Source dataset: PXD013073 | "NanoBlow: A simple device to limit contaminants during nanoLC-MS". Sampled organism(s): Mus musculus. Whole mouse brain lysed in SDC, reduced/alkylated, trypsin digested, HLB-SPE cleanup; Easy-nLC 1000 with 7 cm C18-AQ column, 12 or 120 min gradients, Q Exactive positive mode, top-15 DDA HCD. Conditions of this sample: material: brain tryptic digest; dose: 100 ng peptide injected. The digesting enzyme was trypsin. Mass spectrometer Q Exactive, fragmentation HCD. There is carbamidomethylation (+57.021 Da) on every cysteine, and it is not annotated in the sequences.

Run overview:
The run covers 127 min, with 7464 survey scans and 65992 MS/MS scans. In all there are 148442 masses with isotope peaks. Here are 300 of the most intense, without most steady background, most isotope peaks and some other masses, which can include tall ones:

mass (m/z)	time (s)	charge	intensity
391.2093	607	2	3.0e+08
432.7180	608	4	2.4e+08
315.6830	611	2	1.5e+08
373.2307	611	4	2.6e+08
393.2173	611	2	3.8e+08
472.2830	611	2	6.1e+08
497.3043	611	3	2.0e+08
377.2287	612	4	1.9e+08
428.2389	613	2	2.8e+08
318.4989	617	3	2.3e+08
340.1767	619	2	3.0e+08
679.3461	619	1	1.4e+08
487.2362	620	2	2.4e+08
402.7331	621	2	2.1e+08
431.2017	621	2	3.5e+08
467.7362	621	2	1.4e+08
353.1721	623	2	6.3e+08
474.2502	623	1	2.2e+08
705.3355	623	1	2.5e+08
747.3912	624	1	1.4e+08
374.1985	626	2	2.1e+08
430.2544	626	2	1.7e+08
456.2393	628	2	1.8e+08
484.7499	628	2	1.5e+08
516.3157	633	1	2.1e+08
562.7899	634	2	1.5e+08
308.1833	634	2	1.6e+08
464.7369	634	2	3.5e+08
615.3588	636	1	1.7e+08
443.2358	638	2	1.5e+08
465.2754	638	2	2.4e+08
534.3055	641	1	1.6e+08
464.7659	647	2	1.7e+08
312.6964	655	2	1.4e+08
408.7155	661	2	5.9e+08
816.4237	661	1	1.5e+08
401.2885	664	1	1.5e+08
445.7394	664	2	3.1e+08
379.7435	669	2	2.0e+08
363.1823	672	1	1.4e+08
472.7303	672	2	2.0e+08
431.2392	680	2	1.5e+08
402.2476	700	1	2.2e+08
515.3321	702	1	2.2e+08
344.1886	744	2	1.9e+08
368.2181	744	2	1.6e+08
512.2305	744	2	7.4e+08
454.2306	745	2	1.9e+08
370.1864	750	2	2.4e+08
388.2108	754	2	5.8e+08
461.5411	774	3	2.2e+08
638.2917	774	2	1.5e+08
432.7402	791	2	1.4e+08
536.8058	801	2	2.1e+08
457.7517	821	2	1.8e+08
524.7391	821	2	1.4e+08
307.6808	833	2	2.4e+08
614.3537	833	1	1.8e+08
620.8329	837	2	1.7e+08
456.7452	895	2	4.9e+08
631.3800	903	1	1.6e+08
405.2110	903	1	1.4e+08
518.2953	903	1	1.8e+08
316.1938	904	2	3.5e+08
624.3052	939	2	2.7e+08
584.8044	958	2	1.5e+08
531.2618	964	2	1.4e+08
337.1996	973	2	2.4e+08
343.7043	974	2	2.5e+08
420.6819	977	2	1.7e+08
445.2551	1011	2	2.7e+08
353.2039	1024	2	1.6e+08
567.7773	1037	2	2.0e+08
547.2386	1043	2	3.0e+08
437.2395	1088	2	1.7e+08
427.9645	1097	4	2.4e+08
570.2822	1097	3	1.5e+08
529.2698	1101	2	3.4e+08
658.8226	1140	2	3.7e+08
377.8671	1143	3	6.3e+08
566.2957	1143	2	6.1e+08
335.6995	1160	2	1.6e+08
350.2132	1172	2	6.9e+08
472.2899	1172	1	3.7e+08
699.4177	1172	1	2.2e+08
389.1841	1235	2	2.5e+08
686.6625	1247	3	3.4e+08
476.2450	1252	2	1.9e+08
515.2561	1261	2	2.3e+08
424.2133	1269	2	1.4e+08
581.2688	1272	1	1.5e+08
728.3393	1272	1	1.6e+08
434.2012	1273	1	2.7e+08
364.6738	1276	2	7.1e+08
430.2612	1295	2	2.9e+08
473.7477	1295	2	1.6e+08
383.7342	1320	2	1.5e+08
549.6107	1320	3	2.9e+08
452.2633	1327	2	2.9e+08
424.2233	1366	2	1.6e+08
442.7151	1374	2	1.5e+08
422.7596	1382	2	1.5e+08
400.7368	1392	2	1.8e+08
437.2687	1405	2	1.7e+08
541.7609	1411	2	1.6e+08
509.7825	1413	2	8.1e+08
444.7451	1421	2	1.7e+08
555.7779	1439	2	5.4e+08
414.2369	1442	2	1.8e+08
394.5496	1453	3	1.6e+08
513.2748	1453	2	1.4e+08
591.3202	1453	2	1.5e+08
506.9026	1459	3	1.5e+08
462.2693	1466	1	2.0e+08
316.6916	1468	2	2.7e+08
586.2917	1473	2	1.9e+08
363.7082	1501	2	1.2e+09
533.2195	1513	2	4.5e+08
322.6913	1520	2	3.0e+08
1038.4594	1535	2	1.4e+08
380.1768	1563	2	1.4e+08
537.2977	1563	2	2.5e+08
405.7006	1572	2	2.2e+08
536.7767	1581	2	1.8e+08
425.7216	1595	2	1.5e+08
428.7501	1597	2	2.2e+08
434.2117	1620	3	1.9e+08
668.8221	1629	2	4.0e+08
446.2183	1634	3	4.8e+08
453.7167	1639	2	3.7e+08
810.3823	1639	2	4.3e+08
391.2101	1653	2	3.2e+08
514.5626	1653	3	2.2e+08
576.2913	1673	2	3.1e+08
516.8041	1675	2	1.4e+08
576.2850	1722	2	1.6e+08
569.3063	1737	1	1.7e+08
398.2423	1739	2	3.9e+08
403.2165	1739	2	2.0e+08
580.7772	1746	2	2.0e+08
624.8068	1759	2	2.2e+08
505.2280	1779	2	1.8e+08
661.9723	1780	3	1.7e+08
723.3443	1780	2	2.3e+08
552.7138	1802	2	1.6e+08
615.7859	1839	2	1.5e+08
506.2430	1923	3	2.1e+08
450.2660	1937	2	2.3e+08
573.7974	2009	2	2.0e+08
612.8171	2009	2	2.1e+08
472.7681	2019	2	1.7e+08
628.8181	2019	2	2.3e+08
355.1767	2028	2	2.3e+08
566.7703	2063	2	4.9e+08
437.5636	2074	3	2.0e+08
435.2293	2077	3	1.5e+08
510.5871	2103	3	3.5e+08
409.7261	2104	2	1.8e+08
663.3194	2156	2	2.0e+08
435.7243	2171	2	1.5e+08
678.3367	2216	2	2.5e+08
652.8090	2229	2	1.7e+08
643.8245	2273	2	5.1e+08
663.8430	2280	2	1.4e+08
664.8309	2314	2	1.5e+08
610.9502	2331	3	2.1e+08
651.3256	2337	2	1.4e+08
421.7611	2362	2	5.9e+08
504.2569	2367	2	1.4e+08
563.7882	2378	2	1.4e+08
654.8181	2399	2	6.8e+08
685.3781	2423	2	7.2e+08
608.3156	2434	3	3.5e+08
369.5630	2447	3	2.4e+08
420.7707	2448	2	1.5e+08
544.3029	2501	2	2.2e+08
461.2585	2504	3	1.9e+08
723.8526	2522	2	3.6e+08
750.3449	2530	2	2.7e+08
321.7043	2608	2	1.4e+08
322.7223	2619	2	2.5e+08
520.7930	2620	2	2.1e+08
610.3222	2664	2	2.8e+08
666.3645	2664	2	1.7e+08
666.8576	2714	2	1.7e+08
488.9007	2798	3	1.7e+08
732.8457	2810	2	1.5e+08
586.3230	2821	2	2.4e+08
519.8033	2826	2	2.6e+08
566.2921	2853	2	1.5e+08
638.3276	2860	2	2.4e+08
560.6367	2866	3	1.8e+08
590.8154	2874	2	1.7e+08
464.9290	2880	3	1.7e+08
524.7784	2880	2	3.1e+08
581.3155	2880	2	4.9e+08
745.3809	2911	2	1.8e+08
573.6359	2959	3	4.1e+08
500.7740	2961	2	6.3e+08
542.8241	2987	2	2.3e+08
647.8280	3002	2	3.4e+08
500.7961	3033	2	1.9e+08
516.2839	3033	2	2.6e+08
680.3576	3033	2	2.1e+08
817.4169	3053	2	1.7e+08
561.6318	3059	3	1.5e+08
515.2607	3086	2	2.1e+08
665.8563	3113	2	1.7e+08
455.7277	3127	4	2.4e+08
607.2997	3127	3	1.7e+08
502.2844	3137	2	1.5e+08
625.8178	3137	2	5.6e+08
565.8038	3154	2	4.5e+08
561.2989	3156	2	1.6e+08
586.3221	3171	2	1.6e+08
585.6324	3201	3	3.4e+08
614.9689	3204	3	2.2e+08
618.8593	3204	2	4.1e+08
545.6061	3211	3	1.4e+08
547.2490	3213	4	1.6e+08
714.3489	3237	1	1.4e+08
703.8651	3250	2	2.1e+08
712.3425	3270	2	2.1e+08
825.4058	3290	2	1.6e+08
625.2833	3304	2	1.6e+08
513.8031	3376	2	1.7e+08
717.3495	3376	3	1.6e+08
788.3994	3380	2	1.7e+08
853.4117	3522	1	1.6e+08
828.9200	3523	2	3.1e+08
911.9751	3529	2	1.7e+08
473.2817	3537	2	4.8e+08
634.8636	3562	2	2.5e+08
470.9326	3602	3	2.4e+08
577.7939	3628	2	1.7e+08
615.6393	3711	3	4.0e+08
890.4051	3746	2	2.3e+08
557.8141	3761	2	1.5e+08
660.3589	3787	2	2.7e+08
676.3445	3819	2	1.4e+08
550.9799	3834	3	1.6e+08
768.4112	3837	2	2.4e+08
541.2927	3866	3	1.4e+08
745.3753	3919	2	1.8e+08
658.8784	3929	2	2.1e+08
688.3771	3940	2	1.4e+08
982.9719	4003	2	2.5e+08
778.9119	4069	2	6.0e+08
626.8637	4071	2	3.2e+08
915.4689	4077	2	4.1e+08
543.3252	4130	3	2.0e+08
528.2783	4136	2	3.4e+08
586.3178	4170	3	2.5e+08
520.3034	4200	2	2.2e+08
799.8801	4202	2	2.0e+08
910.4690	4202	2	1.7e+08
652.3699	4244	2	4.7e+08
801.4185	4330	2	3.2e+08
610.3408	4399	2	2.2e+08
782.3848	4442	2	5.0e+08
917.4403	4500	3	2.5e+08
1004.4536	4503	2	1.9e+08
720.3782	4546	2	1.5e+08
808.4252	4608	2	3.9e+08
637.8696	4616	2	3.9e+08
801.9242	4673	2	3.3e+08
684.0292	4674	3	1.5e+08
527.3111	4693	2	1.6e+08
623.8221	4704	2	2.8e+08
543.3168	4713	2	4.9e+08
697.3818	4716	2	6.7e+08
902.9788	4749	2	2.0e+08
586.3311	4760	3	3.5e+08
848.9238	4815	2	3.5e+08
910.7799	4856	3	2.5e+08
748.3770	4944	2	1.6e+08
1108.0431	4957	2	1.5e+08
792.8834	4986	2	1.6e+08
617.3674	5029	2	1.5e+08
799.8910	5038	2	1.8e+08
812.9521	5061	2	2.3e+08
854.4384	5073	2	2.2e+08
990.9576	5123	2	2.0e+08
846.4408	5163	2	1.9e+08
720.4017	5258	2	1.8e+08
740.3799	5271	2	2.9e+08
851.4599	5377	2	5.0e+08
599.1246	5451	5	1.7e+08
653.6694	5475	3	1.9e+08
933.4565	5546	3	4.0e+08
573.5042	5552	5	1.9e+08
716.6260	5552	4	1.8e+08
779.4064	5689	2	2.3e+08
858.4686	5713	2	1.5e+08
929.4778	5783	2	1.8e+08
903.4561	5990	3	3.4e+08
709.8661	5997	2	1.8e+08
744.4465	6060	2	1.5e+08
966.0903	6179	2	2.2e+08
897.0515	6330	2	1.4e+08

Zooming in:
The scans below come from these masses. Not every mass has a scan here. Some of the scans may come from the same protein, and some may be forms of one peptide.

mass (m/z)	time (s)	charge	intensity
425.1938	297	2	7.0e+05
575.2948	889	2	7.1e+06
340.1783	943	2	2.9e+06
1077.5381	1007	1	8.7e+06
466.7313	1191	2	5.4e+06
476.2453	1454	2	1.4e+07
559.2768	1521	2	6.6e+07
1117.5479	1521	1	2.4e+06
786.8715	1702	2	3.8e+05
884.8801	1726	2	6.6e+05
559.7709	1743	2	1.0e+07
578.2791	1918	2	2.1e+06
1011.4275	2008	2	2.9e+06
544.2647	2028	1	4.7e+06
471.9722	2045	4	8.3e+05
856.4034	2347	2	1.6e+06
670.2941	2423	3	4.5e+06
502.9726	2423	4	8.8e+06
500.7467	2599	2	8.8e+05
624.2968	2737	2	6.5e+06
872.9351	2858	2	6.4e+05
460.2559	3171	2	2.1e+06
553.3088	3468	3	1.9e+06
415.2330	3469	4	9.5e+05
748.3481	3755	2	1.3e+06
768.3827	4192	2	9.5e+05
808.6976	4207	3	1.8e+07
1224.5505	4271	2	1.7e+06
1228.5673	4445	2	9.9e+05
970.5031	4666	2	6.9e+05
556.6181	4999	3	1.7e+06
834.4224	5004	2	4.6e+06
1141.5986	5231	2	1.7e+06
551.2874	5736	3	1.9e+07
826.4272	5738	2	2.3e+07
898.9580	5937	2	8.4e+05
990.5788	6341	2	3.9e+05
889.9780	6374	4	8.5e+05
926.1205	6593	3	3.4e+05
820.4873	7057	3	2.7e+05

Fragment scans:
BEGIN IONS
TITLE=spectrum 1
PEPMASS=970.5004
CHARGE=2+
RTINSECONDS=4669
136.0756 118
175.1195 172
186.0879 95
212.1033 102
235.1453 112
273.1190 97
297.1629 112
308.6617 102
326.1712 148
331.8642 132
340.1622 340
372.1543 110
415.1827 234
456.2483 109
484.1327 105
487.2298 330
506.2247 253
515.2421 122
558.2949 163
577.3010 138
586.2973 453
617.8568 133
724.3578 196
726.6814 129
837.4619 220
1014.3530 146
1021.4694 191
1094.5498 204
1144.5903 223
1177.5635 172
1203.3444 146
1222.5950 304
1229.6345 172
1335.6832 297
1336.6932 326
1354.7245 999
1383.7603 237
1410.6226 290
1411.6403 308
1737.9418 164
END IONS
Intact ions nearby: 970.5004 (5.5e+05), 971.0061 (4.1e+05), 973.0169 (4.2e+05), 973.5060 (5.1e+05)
Peptide call: YVQDVLQEQLAESVYR
Match confidence: 0.90
Explained peaks: {"immonium Y": 136.0756, "y1": 175.1195, "a2": 235.1453, "internal QDVL": 456.2483, "b4": 506.2247, "y6": 724.3578, "y7": 837.4619, "y9": 1094.5498, "y10": 1222.5950, "y11": 1335.6832, "y11 isotope": 1336.6932}

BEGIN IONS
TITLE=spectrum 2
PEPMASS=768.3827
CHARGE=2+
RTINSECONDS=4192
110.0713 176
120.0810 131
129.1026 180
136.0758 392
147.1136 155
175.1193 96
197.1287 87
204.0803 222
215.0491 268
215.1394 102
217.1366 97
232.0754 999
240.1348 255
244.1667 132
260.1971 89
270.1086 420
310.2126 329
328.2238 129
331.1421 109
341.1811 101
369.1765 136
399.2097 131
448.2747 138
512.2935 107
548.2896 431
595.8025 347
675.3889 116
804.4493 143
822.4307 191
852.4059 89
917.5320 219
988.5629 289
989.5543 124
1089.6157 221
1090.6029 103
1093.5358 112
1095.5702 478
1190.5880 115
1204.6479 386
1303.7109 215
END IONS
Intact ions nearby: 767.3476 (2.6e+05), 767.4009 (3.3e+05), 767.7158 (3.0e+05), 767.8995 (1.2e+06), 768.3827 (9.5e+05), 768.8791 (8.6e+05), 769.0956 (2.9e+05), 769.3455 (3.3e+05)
Peptide call: ACVDTALENLSTLK at M+1
Match confidence: 0.90
Explained peaks: {"y1-H2O": 129.1026, "y1": 147.1136, "a2": 204.0803, "b2": 232.0754, "y2": 260.1971, "b3": 331.1421, "y4": 448.2747, "y7": 804.4493, "y8": 917.5320, "y9": 988.5629, "y10": 1089.6157, "y11": 1204.6479, "y12": 1303.7109}

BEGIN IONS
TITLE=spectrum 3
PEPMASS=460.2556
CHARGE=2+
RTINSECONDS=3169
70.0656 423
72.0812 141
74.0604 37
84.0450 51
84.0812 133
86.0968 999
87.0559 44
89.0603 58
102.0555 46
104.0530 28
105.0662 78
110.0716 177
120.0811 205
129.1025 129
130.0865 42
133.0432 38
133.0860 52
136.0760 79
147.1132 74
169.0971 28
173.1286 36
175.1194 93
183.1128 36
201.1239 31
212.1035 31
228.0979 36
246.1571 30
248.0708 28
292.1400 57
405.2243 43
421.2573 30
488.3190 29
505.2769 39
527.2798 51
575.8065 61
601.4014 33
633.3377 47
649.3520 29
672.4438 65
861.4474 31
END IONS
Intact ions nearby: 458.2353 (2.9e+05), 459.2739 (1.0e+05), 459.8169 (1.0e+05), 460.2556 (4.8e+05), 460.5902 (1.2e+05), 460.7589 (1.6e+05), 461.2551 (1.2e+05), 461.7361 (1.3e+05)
Peptide call: SCALSLLR
Match confidence: 0.98
Explained peaks: {"immonium L/I": 86.0968, "immonium C(cam)": 133.0432, "y1": 175.1194, "b2": 248.0708, "y4": 488.3190, "y5": 601.4014, "y6": 672.4438}

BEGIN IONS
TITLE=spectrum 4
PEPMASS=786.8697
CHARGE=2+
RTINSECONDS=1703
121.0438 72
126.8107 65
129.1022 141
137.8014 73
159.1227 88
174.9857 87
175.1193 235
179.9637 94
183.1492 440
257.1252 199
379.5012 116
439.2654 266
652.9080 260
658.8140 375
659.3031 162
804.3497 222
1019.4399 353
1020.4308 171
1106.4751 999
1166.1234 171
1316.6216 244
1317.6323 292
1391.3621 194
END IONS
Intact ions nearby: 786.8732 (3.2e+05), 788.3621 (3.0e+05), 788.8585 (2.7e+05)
Peptide call: AANPISSQEAENADR
Match confidence: 0.90
Explained peaks: {"y1": 175.1193, "b3": 257.1252, "y12^2": 658.8140, "y7": 804.3497, "y9": 1019.4399, "y10": 1106.4751, "y12": 1316.6216, "y12 isotope": 1317.6323}

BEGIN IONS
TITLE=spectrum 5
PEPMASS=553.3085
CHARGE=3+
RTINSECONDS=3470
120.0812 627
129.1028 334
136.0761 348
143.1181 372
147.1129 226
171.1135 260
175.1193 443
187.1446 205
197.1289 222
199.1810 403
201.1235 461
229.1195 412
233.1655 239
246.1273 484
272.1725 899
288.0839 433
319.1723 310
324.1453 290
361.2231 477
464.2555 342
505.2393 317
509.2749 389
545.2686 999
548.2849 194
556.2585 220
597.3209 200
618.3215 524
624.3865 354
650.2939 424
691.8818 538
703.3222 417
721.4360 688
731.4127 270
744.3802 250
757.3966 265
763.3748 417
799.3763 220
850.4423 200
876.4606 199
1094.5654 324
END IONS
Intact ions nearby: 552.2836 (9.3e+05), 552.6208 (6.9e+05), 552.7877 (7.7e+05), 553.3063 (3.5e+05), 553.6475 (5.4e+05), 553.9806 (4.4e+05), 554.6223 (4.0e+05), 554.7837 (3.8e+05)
Peptide call: ITLHVPEHLIADGSR
Match confidence: 0.99
Explained peaks: {"y1": 175.1193, "a2": 187.1446, "b2-H2O": 197.1289, "y3": 319.1723, "b8^2": 464.2555, "y5": 505.2393, "y11^2": 597.3209, "y6": 618.3215, "y7": 731.4127, "y10": 1094.5654}

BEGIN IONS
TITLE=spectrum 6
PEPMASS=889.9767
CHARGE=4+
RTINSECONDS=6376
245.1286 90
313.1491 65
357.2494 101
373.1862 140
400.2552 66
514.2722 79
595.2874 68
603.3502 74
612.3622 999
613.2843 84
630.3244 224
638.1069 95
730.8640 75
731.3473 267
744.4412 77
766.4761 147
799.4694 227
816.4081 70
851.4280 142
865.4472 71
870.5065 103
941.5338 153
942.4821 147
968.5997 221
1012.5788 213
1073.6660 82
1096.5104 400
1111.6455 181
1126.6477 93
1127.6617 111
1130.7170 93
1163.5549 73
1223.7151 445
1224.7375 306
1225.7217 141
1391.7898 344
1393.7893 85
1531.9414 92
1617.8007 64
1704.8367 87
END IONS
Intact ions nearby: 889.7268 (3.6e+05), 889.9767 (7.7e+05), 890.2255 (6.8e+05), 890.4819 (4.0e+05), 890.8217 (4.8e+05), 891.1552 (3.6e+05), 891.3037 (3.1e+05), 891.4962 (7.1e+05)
Peptide call: ASNPFLPSGAPPTGPSVTNPFQPAPPATLTLNQLR at M+1
Match confidence: 0.50
Lower-ranked matches: ASNPFLPSGAPPTGPSVTN[Deamidated]PFQPAPPATLTLNQLR [0.05]
Explained peaks (first sequence): {"a3": 245.1286, "internal TNP": 313.1491, "internal PFQ": 373.1862, "y11-H2O^2": 603.3502, "y11^2": 612.3622, "b6": 630.3244, "y6": 744.4412, "y8-NH3": 941.5338, "b10": 942.4821, "y9-NH3": 1012.5788, "y10": 1126.6477, "y11": 1223.7151, "y13": 1391.7898}

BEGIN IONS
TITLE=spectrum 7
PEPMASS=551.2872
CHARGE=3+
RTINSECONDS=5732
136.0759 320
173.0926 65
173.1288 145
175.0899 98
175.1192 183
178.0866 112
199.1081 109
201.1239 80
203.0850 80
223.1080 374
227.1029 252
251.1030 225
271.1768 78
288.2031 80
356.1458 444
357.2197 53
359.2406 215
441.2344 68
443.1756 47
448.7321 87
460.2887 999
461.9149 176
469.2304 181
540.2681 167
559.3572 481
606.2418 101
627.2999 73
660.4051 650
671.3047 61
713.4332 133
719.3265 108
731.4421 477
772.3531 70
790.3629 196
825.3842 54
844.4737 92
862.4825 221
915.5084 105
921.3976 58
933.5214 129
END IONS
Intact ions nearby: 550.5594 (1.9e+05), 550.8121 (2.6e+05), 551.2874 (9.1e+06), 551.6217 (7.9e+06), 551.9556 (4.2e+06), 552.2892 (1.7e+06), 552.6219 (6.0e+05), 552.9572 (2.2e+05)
Peptide call: YSPEEIAMATVTALR
Match confidence: 0.99
Explained peaks: {"immonium Y": 136.0759, "internal AT": 173.0926, "internal TV-CO": 173.1288, "internal AM-CO": 175.0899, "y1": 175.1192, "internal PE-CO": 199.1081, "internal TV": 201.1239, "internal AM": 203.0850, "a2": 223.1080, "internal PE": 227.1029, "b2": 251.1030, "y2-NH3": 271.1768, "y2": 288.2031, "internal PEE": 356.1458, "y7-H2O^2": 357.2197, "y3": 359.2406, "internal SPEE": 443.1756, "y4": 460.2887, "internal PEEI": 469.2304, "internal PEEIA": 540.2681, "y5": 559.3572, "b5": 606.2418, "y6": 660.4051, "internal PEEIAM": 671.3047, "y7-H2O": 713.4332, "b6": 719.3265, "y7": 731.4421, "b7-H2O": 772.3531, "b7": 790.3629, "y8-H2O": 844.4737, "y8": 862.4825, "y9-H2O": 915.5084, "b8": 921.3976, "y9": 933.5214}

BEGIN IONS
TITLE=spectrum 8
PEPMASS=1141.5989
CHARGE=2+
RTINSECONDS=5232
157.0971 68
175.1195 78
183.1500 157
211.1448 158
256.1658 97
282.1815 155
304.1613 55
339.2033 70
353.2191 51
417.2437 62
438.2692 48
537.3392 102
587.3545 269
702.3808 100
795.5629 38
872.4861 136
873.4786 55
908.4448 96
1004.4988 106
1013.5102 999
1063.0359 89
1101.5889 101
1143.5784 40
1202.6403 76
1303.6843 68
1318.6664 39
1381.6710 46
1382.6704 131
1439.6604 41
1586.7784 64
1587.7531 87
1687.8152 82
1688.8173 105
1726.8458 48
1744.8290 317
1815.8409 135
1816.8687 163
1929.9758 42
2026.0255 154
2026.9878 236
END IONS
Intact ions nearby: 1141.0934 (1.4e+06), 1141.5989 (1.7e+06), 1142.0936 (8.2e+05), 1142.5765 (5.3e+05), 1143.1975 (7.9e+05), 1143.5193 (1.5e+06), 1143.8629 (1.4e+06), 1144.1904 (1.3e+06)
Peptide call: none found

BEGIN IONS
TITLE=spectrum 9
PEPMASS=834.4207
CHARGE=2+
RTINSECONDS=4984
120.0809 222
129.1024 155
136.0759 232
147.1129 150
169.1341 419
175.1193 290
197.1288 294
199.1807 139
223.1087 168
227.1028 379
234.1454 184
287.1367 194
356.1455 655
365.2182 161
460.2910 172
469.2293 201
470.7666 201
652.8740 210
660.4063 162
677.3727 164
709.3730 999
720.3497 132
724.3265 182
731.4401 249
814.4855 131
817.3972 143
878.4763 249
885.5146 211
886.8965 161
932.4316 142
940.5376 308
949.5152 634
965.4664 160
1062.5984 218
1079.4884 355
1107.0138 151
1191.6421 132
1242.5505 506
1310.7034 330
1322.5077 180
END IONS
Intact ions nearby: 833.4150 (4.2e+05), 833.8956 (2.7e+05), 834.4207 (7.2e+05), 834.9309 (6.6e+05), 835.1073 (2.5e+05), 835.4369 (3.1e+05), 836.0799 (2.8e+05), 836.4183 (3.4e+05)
Relative to scan 7, this peptide measures about 15.99 Da heavier. Shared peaks include that scan's y1, y4, y6 and y7. Moved by the same mass: scan 7's y8 to 878.4763, y9 to 949.5152.
Peptide call: YSPEEIAM[Oxidation]ATVTALR
Match confidence: 0.99
Explained peaks: {"immonium Y": 136.0759, "y1": 175.1193, "a2": 223.1087, "internal PEE": 356.1455, "y4": 460.2910, "internal PEEI": 469.2293, "y6": 660.4063, "y13-CH4SO^2": 677.3727, "y13^2": 709.3730, "y7": 731.4401, "y8": 878.4763, "y9-CH4SO": 885.5146, "y9": 949.5152, "y10": 1062.5984, "y11": 1191.6421}

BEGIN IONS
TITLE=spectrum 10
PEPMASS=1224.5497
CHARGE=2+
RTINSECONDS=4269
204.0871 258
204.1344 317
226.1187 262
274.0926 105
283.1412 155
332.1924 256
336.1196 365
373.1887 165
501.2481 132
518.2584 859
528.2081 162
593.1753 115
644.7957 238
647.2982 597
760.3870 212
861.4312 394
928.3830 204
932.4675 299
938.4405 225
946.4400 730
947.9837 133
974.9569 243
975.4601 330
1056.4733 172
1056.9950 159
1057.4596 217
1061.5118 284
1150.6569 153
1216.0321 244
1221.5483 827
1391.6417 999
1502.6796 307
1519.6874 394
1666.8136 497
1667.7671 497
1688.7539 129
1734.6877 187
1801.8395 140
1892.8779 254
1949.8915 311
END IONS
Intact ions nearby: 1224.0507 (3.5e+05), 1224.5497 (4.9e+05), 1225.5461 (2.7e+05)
Peptide call: GYDYGPQFQGICEATLEGEQGK at M+1
Match confidence: 0.80
Lower-ranked matches: GYDYGPQFQ[Deamidated]GICEATLEGEQGK [0.10]
Explained peaks (first sequence): {"y2": 204.1344, "internal PQ": 226.1187, "internal GPQ": 283.1412, "y3": 332.1924, "b3": 336.1196, "internal PQF": 373.1887, "internal PQFQ": 501.2481, "y5": 518.2584, "y6": 647.2982, "y7": 760.3870, "y8": 861.4312, "b8": 928.3830, "y9": 932.4675, "y17^2": 946.4400, "y18^2": 974.9569, "y18^2 isotope": 975.4601, "y10": 1061.5118, "y11": 1221.5483, "y13": 1391.6417, "y14-NH3": 1502.6796, "y14": 1519.6874}

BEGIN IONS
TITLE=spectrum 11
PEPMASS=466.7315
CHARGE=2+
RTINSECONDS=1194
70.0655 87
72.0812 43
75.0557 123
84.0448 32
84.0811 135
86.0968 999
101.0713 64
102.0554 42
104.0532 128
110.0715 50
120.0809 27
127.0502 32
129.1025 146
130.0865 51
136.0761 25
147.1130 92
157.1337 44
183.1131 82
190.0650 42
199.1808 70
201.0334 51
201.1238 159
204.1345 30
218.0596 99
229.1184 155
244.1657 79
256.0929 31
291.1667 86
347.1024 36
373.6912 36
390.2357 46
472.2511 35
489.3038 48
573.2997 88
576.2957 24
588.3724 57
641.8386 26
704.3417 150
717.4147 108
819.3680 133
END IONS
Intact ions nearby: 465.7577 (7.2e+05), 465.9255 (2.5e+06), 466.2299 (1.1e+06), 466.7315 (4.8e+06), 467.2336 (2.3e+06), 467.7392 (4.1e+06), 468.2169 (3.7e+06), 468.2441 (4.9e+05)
Peptide call: LDMTNNPK
Match confidence: 0.99
Explained peaks: {"immonium P": 70.0655, "immonium K-NH3": 84.0811, "immonium L/I": 86.0968, "immonium M": 104.0532, "y1-H2O": 129.1025, "y1-NH3": 130.0865, "y1": 147.1130, "a2": 201.1238, "b2": 229.1184, "y2": 244.1657, "y4": 472.2511, "y5": 573.2997, "y6": 704.3417, "y7": 819.3680}

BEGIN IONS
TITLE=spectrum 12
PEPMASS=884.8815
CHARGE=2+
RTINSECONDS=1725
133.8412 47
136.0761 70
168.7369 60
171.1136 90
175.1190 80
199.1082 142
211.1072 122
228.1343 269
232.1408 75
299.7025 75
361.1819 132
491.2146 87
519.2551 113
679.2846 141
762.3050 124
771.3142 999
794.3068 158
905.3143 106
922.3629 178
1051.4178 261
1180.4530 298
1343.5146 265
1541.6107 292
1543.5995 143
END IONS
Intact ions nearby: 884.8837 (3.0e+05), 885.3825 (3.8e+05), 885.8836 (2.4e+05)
Peptide call: LNPTYEEQDCGTEGR
Match confidence: 0.99
Explained peaks: {"immonium Y": 136.0761, "internal PT-CO": 171.1136, "y1": 175.1190, "internal PT": 199.1082, "b2-NH3": 211.1072, "b2": 228.1343, "y2": 232.1408, "y3": 361.1819, "internal PTYE": 491.2146, "y5": 519.2551, "y6": 679.2846, "y13-H2O^2": 762.3050, "y13^2": 771.3142, "y7": 794.3068, "y8": 922.3629, "y9": 1051.4178, "y10": 1180.4530, "y11": 1343.5146, "y13": 1541.6107}

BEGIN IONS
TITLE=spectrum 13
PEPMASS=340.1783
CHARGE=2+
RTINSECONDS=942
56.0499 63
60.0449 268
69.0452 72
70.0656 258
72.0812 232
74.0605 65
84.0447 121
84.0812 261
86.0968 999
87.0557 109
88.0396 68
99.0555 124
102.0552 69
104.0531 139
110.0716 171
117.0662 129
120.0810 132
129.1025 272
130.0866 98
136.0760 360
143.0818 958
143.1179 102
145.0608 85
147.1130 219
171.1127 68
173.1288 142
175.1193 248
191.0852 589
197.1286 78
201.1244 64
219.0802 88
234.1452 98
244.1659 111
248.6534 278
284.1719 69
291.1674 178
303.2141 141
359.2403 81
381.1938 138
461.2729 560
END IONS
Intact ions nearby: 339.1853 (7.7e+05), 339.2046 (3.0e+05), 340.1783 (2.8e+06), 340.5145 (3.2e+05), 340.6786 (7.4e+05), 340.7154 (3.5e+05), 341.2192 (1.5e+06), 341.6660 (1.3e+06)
Peptide call: SMGLGSK
Match confidence: 0.95
Explained peaks: {"a1": 60.0449, "immonium K-NH3": 84.0812, "immonium L/I": 86.0968, "immonium M": 104.0531, "y1-H2O": 129.1025, "y1-NH3": 130.0866, "y1": 147.1130, "a2": 191.0852, "b2": 219.0802, "y2": 234.1452, "y3": 291.1674, "y5": 461.2729}

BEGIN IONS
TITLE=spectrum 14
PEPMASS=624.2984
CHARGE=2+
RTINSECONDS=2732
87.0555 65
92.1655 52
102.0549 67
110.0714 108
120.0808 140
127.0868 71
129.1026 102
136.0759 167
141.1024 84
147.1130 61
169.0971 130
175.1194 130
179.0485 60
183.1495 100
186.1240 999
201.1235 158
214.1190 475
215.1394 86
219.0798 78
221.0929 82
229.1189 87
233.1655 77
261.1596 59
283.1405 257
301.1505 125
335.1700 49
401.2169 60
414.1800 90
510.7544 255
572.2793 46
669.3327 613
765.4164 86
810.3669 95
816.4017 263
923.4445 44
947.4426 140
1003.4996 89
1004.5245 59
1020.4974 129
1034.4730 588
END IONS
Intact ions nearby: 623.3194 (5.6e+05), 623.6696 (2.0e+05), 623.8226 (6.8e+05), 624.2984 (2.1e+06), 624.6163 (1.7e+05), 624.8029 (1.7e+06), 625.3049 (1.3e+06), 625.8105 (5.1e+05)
Peptide call: NVSMFPGNPER
Match confidence: 0.99
Explained peaks: {"a1": 87.0555, "immonium E": 102.0549, "immonium F": 120.0808, "y1": 175.1194, "a2": 186.1240, "b2": 214.1190, "internal SM": 219.0798, "b3-H2O": 283.1405, "b3": 301.1505, "y6^2": 335.1700, "y3": 401.2169, "b4-H2O": 414.1800, "y5": 572.2793, "y6": 669.3327, "y7": 816.4017, "y8": 947.4426, "y9": 1034.4730}

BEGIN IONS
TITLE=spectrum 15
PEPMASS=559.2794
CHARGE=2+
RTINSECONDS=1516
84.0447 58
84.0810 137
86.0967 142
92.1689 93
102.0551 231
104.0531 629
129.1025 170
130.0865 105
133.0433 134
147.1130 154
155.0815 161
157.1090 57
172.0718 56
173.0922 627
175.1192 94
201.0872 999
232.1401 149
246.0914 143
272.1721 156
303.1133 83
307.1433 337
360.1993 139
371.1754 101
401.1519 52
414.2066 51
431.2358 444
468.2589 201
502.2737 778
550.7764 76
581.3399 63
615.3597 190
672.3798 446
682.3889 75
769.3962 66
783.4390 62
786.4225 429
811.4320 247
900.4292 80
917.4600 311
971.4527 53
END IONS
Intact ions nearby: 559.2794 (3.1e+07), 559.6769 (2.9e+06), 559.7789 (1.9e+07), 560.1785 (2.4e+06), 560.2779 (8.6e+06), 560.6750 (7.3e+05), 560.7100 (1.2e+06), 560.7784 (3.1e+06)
Peptide call: AEMNGLAAQGR
Match confidence: 0.99
Explained peaks: {"immonium E-H2O": 84.0447, "immonium L/I": 86.0967, "immonium E": 102.0551, "immonium M": 104.0531, "y1-H2O": 157.1090, "internal NG": 172.0718, "a2": 173.0922, "y1": 175.1192, "b2": 201.0872, "y2": 232.1401, "internal MN": 246.0914, "internal MNG": 303.1133, "y3": 360.1993, "y4-NH3": 414.2066, "y4": 431.2358, "y5": 502.2737, "y6": 615.3597, "y7": 672.3798, "y8-NH3": 769.3962, "y8": 786.4225, "y9-NH3": 900.4292, "y9": 917.4600}

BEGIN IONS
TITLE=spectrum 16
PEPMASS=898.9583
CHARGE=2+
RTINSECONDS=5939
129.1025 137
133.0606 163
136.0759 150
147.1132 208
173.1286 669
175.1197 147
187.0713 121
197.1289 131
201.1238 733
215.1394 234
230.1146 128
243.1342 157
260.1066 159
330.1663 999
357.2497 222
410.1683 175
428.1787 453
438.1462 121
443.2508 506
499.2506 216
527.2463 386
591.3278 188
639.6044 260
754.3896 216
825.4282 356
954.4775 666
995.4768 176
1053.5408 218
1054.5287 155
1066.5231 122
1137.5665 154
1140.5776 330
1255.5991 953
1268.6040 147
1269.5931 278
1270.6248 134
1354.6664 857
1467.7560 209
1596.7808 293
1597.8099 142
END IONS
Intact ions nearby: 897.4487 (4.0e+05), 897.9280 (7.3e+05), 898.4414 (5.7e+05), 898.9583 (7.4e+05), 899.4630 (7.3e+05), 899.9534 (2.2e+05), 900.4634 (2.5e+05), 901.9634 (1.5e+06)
Peptide call: TVEIVDSVEAYATMLR
Match confidence: 0.99
Explained peaks: {"immonium Y": 136.0759, "a2": 173.1286, "y1": 175.1197, "b2": 201.1238, "internal EI-CO": 215.1394, "internal EI": 243.1342, "b3": 330.1663, "b4": 443.2508, "y5": 591.3278, "y6": 754.3896, "y7": 825.4282, "y8": 954.4775, "y9": 1053.5408, "y10": 1140.5776, "y11": 1255.5991, "y12": 1354.6664, "y13": 1467.7560, "y14": 1596.7808}

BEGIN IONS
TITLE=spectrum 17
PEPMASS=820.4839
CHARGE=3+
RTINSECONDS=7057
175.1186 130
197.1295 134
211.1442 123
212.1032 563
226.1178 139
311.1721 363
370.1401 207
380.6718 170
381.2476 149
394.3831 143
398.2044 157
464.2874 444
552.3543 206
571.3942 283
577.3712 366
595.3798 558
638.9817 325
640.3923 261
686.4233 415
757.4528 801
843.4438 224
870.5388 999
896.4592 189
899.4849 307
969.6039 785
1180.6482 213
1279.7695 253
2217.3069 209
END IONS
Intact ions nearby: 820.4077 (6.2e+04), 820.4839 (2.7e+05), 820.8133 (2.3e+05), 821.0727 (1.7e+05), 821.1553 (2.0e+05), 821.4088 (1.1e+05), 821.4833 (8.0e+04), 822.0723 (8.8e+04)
Peptide call: APVITIPQSSVSPNVVIADLGLIR
Match confidence: 0.90
Explained peaks: {"y1": 175.1186, "internal PV": 197.1295, "internal IP": 211.1442, "internal PN": 212.1032, "internal PQ": 226.1178, "internal PNV": 311.1721, "b4": 381.2476, "internal VSPN": 398.2044, "b5-H2O": 464.2874, "y5": 571.3942, "b6-H2O": 577.3712, "b6": 595.3798, "y12^2": 640.3923, "y6": 686.4233, "y7": 757.4528, "y8": 870.5388, "y9": 969.6039, "b12": 1180.6482, "y12": 1279.7695}

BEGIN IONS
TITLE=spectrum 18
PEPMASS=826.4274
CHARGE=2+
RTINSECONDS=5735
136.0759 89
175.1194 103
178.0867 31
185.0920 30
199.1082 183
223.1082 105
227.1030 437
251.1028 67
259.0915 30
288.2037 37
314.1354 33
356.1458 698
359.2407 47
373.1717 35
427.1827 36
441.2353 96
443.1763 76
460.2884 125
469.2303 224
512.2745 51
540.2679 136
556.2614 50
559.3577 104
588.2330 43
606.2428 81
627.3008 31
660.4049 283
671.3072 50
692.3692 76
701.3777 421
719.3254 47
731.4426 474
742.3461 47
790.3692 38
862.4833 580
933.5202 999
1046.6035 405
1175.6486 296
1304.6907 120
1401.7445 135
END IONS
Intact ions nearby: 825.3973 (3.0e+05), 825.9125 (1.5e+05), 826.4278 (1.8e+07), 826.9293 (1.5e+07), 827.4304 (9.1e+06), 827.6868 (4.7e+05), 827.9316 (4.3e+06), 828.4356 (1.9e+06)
Same neutral mass as scan 7, in a different charge state and at about the same time. Shared peaks include scan 7's y2, y3, y4, y5, y6, y7, y8 and y9.
Peptide call: YSPEEIAMATVTALR
Match confidence: 0.99
Explained peaks: {"immonium Y": 136.0759, "y1": 175.1194, "internal SP": 185.0920, "internal PE-CO": 199.1082, "a2": 223.1082, "internal PE": 227.1030, "b2": 251.1028, "internal EE": 259.0915, "y2": 288.2037, "internal SPE": 314.1354, "internal PEE": 356.1458, "y3": 359.2407, "internal SPEE": 443.1763, "y4": 460.2884, "internal PEEI": 469.2303, "internal PEEIA": 540.2679, "y5": 559.3577, "b5-H2O": 588.2330, "b5": 606.2428, "y6": 660.4049, "internal PEEIAM": 671.3072, "y13-H2O^2": 692.3692, "y13^2": 701.3777, "b6": 719.3254, "y7": 731.4426, "b7": 790.3692, "y8": 862.4833, "y9": 933.5202, "y10": 1046.6035, "y11": 1175.6486, "y12": 1304.6907, "y13": 1401.7445}

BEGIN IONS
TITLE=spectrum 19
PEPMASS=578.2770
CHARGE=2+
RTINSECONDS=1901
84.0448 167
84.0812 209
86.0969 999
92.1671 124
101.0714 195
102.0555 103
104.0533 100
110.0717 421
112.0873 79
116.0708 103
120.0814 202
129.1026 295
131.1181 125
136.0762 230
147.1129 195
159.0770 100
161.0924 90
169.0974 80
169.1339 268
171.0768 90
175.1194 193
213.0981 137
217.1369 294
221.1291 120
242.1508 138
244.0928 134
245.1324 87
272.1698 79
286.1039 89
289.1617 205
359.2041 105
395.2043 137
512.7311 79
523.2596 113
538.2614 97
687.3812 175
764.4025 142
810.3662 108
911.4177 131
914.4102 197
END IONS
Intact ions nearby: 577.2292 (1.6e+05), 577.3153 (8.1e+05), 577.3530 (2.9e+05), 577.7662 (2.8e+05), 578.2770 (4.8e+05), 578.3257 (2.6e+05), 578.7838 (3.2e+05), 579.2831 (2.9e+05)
Peptide call: LMTANSPEVHG
Match confidence: 0.90
Explained peaks: {"immonium E-H2O": 84.0448, "immonium L/I": 86.0969, "immonium E": 102.0555, "immonium M": 104.0533, "immonium H": 110.0717, "y2": 213.0981, "a2": 217.1369, "b2": 245.1324, "y10-H2O^2": 512.7311, "y5": 538.2614, "y8": 810.3662, "y9": 911.4177}

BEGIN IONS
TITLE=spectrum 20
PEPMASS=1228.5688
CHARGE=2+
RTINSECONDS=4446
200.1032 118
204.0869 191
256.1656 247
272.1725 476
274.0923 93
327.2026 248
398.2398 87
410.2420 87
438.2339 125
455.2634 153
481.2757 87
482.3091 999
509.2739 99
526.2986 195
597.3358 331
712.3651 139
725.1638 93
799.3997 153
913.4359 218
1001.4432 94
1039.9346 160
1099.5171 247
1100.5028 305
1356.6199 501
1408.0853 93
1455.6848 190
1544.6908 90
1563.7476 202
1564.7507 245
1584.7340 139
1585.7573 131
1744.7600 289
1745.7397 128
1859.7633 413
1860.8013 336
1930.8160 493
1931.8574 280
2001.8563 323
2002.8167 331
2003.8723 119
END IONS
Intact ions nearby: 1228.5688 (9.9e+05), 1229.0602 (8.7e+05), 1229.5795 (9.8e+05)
Peptide call: AALAQAADCEVEQWNSDDPIPR
Match confidence: 0.99
Explained peaks: {"internal AQ": 200.1032, "b3": 256.1656, "y2": 272.1725, "b4": 327.2026, "b5-NH3": 438.2339, "b5": 455.2634, "y4": 482.3091, "b6-NH3": 509.2739, "b6": 526.2986, "b7": 597.3358, "b8": 712.3651, "y7": 799.3997, "y8": 913.4359, "b10": 1001.4432, "y9": 1099.5171, "b11": 1100.5028, "y11": 1356.6199, "y12": 1455.6848, "y13": 1584.7340, "b16": 1744.7600, "y16": 1930.8160, "y17": 2001.8563}

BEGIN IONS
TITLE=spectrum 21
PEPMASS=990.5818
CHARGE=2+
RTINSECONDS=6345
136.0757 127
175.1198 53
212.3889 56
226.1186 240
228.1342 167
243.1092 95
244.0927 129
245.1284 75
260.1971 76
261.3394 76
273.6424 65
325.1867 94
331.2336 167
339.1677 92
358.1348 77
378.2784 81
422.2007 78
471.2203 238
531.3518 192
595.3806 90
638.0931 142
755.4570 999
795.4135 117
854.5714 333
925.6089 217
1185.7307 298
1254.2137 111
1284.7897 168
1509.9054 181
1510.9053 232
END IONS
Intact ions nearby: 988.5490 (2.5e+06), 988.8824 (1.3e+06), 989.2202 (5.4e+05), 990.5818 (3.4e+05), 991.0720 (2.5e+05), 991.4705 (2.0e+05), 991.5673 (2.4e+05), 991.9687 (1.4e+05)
Peptide call: INQDPQVM[Oxidation]LAPLISIALK
Match confidence: 0.90
Explained peaks: {"internal PQ": 226.1186, "b2": 228.1342, "internal NQ": 243.1092, "internal QD": 244.0927, "y2": 260.1971, "internal PQV": 325.1867, "y3": 331.2336, "b3-NH3": 339.1677, "internal NQD": 358.1348, "b4": 471.2203, "y5": 531.3518, "internal PLISIA": 595.3806, "y14^2": 755.4570, "y8": 854.5714, "y9": 925.6089, "y11": 1185.7307, "y12": 1284.7897, "y14": 1509.9054, "y14 isotope": 1510.9053}

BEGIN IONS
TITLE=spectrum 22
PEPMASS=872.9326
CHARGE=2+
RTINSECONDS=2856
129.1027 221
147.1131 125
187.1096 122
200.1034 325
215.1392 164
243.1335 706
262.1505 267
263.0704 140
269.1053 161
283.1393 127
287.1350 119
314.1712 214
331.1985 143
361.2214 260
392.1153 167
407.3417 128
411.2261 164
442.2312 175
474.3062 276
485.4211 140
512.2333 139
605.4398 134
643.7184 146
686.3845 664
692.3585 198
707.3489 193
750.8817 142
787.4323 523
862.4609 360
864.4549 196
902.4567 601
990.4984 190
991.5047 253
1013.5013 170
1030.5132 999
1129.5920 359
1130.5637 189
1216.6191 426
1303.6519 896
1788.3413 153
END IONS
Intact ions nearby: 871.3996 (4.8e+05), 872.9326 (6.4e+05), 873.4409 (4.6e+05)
Peptide call: LEAQSSVQDTPDIVSR
Match confidence: 0.90
Explained peaks: {"internal SV": 187.1096, "internal AQ": 200.1034, "a2": 215.1392, "b2": 243.1335, "y2": 262.1505, "internal AQS": 287.1350, "b3": 314.1712, "y3": 361.2214, "b4": 442.2312, "y4": 474.3062, "b5-NH3": 512.2333, "y6": 686.3845, "y13-H2O^2": 707.3489, "y7": 787.4323, "y8": 902.4567, "y9-NH3": 1013.5013, "y9": 1030.5132, "y10": 1129.5920, "y11": 1216.6191, "y12": 1303.6519}

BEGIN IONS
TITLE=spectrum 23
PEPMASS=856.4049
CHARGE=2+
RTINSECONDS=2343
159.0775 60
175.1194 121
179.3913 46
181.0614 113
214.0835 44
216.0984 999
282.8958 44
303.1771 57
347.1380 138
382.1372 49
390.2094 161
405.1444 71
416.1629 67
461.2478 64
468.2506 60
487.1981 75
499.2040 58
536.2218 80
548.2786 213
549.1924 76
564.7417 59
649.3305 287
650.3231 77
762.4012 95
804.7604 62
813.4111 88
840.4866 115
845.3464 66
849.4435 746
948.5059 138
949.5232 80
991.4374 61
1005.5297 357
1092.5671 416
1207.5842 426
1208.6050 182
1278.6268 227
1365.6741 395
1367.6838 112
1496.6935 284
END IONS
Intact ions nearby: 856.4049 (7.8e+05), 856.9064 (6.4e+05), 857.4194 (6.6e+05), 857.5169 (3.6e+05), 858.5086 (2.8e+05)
Peptide call: SQMSADSGVSLTSASQR
Match confidence: 0.99
Explained peaks: {"internal SA": 159.0775, "y1": 175.1194, "b2": 216.0984, "y2": 303.1771, "b3": 347.1380, "y3": 390.2094, "internal MSAD": 405.1444, "b4-H2O": 416.1629, "y4": 461.2478, "b5-H2O": 487.1981, "y5": 548.2786, "y6": 649.3305, "y7": 762.4012, "b9-H2O": 845.3464, "y8": 849.4435, "y9": 948.5059, "y10": 1005.5297, "y11": 1092.5671, "y12": 1207.5842, "y13": 1278.6268, "y14": 1365.6741, "y15": 1496.6935}

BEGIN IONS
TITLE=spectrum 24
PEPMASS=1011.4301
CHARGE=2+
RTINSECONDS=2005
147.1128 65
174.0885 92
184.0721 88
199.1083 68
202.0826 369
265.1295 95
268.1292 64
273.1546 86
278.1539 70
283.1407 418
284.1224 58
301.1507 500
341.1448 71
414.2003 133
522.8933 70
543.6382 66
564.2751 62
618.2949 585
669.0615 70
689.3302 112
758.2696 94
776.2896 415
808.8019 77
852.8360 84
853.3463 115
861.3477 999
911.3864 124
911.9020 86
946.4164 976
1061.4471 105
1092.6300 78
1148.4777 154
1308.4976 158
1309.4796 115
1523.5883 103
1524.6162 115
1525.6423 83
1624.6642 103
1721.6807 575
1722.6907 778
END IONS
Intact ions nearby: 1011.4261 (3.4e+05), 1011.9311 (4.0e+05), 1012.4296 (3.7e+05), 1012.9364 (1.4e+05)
Peptide call: NSVPTSQCSDPCAPNEMK
Match confidence: 0.99
Explained peaks: {"y1": 147.1128, "a2": 174.0885, "b2-H2O": 184.0721, "internal PT": 199.1083, "b2": 202.0826, "a3": 273.1546, "y2": 278.1539, "b3-H2O": 283.1407, "b3-NH3": 284.1224, "b3": 301.1507, "internal PNE": 341.1448, "internal PTSQ": 414.2003, "y5": 618.2949, "y6": 689.3302, "y15-NH3^2": 852.8360, "y15^2": 861.3477, "y8": 946.4164, "y9": 1061.4471, "y10": 1148.4777, "y11": 1308.4976, "y13": 1523.5883, "y14": 1624.6642, "y15": 1721.6807, "y15 isotope": 1722.6907}

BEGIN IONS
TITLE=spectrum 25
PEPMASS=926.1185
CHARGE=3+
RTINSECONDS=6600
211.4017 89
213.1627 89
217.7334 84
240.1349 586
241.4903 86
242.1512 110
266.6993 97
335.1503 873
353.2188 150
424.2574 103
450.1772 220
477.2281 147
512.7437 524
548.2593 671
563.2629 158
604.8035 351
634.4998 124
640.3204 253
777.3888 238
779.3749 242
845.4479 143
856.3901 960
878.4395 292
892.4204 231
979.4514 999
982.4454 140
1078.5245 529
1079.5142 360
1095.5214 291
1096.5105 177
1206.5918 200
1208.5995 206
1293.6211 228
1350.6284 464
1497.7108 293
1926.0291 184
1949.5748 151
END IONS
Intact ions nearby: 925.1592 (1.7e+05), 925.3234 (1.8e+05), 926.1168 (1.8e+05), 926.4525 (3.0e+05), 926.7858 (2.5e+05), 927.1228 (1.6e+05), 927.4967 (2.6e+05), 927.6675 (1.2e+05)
Peptide call: M[Oxidation]PGTDAPGIPAALAFGSQVSDTLLDCR
Match confidence: 0.98
Explained peaks: {"internal PAA": 240.1349, "y2": 335.1503, "internal IPAA": 353.2188, "internal PAALA": 424.2574, "y3": 450.1772, "y4": 563.2629, "y6": 777.3888, "b9": 856.3901, "y7": 892.4204, "y8": 979.4514, "y9": 1078.5245, "b12": 1095.5214, "y10": 1206.5918, "b13": 1208.5995, "y11": 1293.6211, "y12": 1350.6284, "y13": 1497.7108}

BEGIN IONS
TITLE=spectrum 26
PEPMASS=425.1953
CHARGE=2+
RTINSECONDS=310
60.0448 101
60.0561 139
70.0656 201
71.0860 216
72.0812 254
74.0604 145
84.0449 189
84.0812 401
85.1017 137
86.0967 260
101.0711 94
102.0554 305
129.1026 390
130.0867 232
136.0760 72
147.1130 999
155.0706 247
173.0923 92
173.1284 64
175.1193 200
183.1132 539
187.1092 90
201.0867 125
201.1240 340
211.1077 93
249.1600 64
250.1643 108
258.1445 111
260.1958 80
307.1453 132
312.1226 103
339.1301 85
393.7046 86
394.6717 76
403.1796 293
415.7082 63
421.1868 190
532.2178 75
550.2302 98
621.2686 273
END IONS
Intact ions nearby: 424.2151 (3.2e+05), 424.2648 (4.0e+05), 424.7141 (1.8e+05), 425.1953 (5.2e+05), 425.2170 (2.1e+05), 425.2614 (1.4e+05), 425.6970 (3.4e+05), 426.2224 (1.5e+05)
Peptide call: EVAENCK
Match confidence: 0.99
Explained peaks: {"immonium V": 72.0812, "immonium E-H2O": 84.0449, "immonium K-NH3": 84.0812, "a1": 102.0554, "y1-H2O": 129.1026, "y1-NH3": 130.0867, "y1": 147.1130, "a2": 201.1240, "b2-H2O": 211.1077, "y2": 307.1453, "y3-H2O": 403.1796, "y3": 421.1868, "y4-H2O": 532.2178, "y4": 550.2302, "y5": 621.2686}

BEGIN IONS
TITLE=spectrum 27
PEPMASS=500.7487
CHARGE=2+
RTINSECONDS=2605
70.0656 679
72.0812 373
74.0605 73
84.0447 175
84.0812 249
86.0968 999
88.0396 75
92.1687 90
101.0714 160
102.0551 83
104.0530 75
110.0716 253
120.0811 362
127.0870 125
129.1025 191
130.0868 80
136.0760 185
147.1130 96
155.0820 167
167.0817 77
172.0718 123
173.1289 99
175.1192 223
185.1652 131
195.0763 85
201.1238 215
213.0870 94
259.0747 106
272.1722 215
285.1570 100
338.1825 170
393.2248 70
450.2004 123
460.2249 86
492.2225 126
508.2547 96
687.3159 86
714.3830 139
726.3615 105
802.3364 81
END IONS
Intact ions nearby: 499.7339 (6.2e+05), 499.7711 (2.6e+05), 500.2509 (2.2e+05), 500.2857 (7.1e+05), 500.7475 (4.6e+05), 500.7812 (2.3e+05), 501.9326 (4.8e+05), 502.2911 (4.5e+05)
Peptide call: no peptide assigned

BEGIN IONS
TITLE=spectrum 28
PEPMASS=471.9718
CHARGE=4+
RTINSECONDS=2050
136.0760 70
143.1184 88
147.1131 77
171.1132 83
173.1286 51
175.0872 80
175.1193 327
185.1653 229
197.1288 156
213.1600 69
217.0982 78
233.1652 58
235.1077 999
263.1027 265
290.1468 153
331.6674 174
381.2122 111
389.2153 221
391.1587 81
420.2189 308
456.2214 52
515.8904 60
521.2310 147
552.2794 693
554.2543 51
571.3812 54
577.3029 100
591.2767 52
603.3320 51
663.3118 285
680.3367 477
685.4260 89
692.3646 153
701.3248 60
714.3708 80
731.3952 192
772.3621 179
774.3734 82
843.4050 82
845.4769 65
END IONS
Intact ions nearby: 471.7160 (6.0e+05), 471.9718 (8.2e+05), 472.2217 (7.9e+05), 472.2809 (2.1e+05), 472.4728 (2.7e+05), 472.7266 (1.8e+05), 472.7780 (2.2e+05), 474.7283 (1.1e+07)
Peptide call: [Gln->pyro-Glu]-QLVMNHMHHEDQQVR
Match confidence: 0.90
Explained peaks: {"y1": 175.1193, "a2": 197.1288, "y7^2": 456.2214, "y12^3": 521.2310, "y13^3": 554.2543, "y6": 774.3734}

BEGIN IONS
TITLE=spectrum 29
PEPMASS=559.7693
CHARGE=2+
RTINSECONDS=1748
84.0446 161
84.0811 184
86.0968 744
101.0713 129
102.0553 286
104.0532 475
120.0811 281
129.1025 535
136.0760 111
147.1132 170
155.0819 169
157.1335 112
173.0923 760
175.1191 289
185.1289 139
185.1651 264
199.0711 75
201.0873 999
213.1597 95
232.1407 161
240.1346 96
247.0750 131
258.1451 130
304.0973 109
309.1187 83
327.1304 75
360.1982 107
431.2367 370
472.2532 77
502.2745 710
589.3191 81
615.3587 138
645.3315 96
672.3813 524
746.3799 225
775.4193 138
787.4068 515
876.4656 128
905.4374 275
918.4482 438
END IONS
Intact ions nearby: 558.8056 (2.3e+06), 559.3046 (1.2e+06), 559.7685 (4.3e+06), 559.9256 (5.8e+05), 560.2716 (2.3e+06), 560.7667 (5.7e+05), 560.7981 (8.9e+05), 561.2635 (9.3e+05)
Relative to scan 15, the neutral mass is about 0.98 Da heavier. The peaks in common include that scan's b2, y1, y2, y3, y4, y5, y6 and y7. Moved by the same mass: scan 15's y8 to 787.4068, y9 to 918.4482.
Peptide call: AEMN[Deamidated]GLAAQGR
Match confidence: 0.99
Explained peaks: {"immonium E-H2O": 84.0446, "immonium L/I": 86.0968, "immonium Q": 101.0713, "immonium E": 102.0553, "immonium M": 104.0532, "internal LA-CO": 157.1335, "a2": 173.0923, "y1": 175.1191, "internal LA": 185.1289, "b2": 201.0873, "y2": 232.1407, "internal MN[Deamidated]": 247.0750, "internal MN[Deamidated]G": 304.0973, "y3": 360.1982, "y4": 431.2367, "y5": 502.2745, "y6": 615.3587, "y7": 672.3813, "y8": 787.4068, "y9": 918.4482}

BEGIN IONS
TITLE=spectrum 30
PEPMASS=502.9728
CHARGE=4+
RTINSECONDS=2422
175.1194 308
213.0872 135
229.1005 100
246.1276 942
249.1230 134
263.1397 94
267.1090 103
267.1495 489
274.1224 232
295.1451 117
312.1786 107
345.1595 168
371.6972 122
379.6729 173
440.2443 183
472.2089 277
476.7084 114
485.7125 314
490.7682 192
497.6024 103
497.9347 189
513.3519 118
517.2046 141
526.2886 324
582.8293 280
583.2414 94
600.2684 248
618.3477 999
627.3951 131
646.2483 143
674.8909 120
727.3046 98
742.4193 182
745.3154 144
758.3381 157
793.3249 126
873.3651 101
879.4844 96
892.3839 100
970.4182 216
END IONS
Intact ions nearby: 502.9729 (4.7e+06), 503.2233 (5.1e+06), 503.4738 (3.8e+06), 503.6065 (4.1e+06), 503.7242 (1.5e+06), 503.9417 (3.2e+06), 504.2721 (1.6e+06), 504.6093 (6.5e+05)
Peptide call: FFESYHEVPDGTQCHR
Match confidence: 0.99
Explained peaks: {"y1": 175.1194, "a2": 267.1495, "b2": 295.1451, "y2": 312.1786, "y6^2": 379.6729, "y3": 472.2089, "y8-H2O^2": 476.7084, "y8^2": 485.7125, "internal ESYH": 517.2046, "y4-NH3": 583.2414, "y4": 600.2684, "y6": 758.3381, "b6-H2O": 793.3249, "y7": 873.3651, "y8": 970.4182}

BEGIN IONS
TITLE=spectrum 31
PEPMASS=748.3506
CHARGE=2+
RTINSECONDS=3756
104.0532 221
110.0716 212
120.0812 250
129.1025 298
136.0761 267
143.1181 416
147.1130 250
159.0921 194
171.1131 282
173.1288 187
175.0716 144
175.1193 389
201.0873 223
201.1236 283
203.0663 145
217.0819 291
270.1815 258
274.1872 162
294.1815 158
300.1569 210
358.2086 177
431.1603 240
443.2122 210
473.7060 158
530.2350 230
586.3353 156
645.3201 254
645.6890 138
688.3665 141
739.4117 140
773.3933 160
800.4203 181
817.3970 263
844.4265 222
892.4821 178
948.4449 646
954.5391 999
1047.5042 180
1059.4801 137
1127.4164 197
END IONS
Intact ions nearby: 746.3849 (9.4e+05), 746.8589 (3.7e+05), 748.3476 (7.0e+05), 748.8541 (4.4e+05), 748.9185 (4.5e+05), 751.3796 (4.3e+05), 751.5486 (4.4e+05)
Peptide call: TDMTVMEDAVEVR
Match confidence: 0.99
Explained peaks: {"immonium M": 104.0532, "y1": 175.1193, "b2": 217.0819, "y2": 274.1872, "internal AVE": 300.1569, "b4-H2O": 431.1603, "b5-H2O": 530.2350, "y6": 688.3665, "y7": 817.3970, "y8": 948.4449, "y9": 1047.5042}

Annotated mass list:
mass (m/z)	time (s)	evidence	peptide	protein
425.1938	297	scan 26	EVAENCK	Idh3a
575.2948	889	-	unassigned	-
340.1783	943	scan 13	SMGLGSK	Pc
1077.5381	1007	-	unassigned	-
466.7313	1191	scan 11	LDMTNNPK	Rtn3
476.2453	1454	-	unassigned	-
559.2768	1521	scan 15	AEMNGLAAQGR	Aldoc
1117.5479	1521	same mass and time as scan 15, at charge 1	AEMNGLAAQGR	Aldoc
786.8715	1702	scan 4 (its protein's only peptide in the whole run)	AANPISSQEAENADR	Trpm3 (rests on one peptide)
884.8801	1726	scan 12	LNPTYEEQDCGTEGR	Sh2d5
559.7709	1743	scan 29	AEMN[Deamidated]GLAAQGR	Aldoc
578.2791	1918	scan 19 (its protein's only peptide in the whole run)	LMTANSPEVHG	Snn (rests on one peptide)
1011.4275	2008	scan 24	NSVPTSQCSDPCAPNEMK	Grm3
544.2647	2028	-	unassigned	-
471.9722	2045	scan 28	[Gln->pyro-Glu]-QLVMNHMHHEDQQVR	Atp6v1h
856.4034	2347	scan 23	SQMSADSGVSLTSASQR	Madd
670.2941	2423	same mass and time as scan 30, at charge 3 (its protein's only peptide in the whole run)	FFESYHEVPDGTQCHR	Ndufa11 (rests on one peptide)
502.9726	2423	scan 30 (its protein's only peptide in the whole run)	FFESYHEVPDGTQCHR	Ndufa11 (rests on one peptide)
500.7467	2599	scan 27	unassigned	-
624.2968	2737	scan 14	NVSMFPGNPER	Slc12a5
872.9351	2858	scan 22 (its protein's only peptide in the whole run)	LEAQSSVQDTPDIVSR	Pacs2 (rests on one peptide)
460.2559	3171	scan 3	SCALSLLR	Sh2d5
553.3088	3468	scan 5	ITLHVPEHLIADGSR	Astn1
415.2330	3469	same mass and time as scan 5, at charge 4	ITLHVPEHLIADGSR	Astn1
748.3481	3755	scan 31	TDMTVMEDAVEVR	Astn1
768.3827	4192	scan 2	ACVDTALENLSTLK at M+1	Fasn
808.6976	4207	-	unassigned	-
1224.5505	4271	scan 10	GYDYGPQFQGICEATLEGEQGK at M+1 (uncertain)	Fasn
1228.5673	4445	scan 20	AALAQAADCEVEQWNSDDPIPR	Grhpr
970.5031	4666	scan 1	YVQDVLQEQLAESVYR	Nos1
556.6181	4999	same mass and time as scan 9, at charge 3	YSPEEIAM[Oxidation]ATVTALR	Aldoc
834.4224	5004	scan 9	YSPEEIAM[Oxidation]ATVTALR	Aldoc
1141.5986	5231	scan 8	unassigned	-
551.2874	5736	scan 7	YSPEEIAMATVTALR	Aldoc
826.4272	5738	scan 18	YSPEEIAMATVTALR	Aldoc
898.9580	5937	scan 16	TVEIVDSVEAYATMLR	Pgm1
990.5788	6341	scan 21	INQDPQVM[Oxidation]LAPLISIALK	Pgm1
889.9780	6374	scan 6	ASNPFLPSGAPPTGPSVTNPFQPAPPATLTLNQLR at M+1 (uncertain)	Epn1, if the peptide is right
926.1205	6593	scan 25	M[Oxidation]PGTDAPGIPAALAFGSQVSDTLLDCR	Dctn1
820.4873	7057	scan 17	APVITIPQSSVSPNVVIADLGLIR	Vps13c

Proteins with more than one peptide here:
- Scans 2 and 10: 2 peptides of Fatty acid synthase (Fasn, P19096). These scans cover residues 999-1020 and 1221-1234 of its 2504 residues.
- Scans 3 and 12: 2 peptides of SH2 domain-containing protein 5 (Sh2d5, Q8JZW5). These scans cover residues 310-317 and 394-408 of its 429 residues.
- Scans 5 and 31: 2 peptides of Astrotactin-1 (Astn1, Q61137). These scans cover residues 412-426 and 575-587 of its 1302 residues.
- Scans 7, 9, 15, 18 and 29: 2 peptides of Fructose-bisphosphate aldolase C (Aldoc, P05063). These scans cover residues 244-258 and 332-342 of its 363 residues.
- Scans 16 and 21: 2 peptides of Phosphoglucomutase-1 (Pgm1, Q9D0F9). These scans cover residues 185-200 and 528-545 of its 562 residues.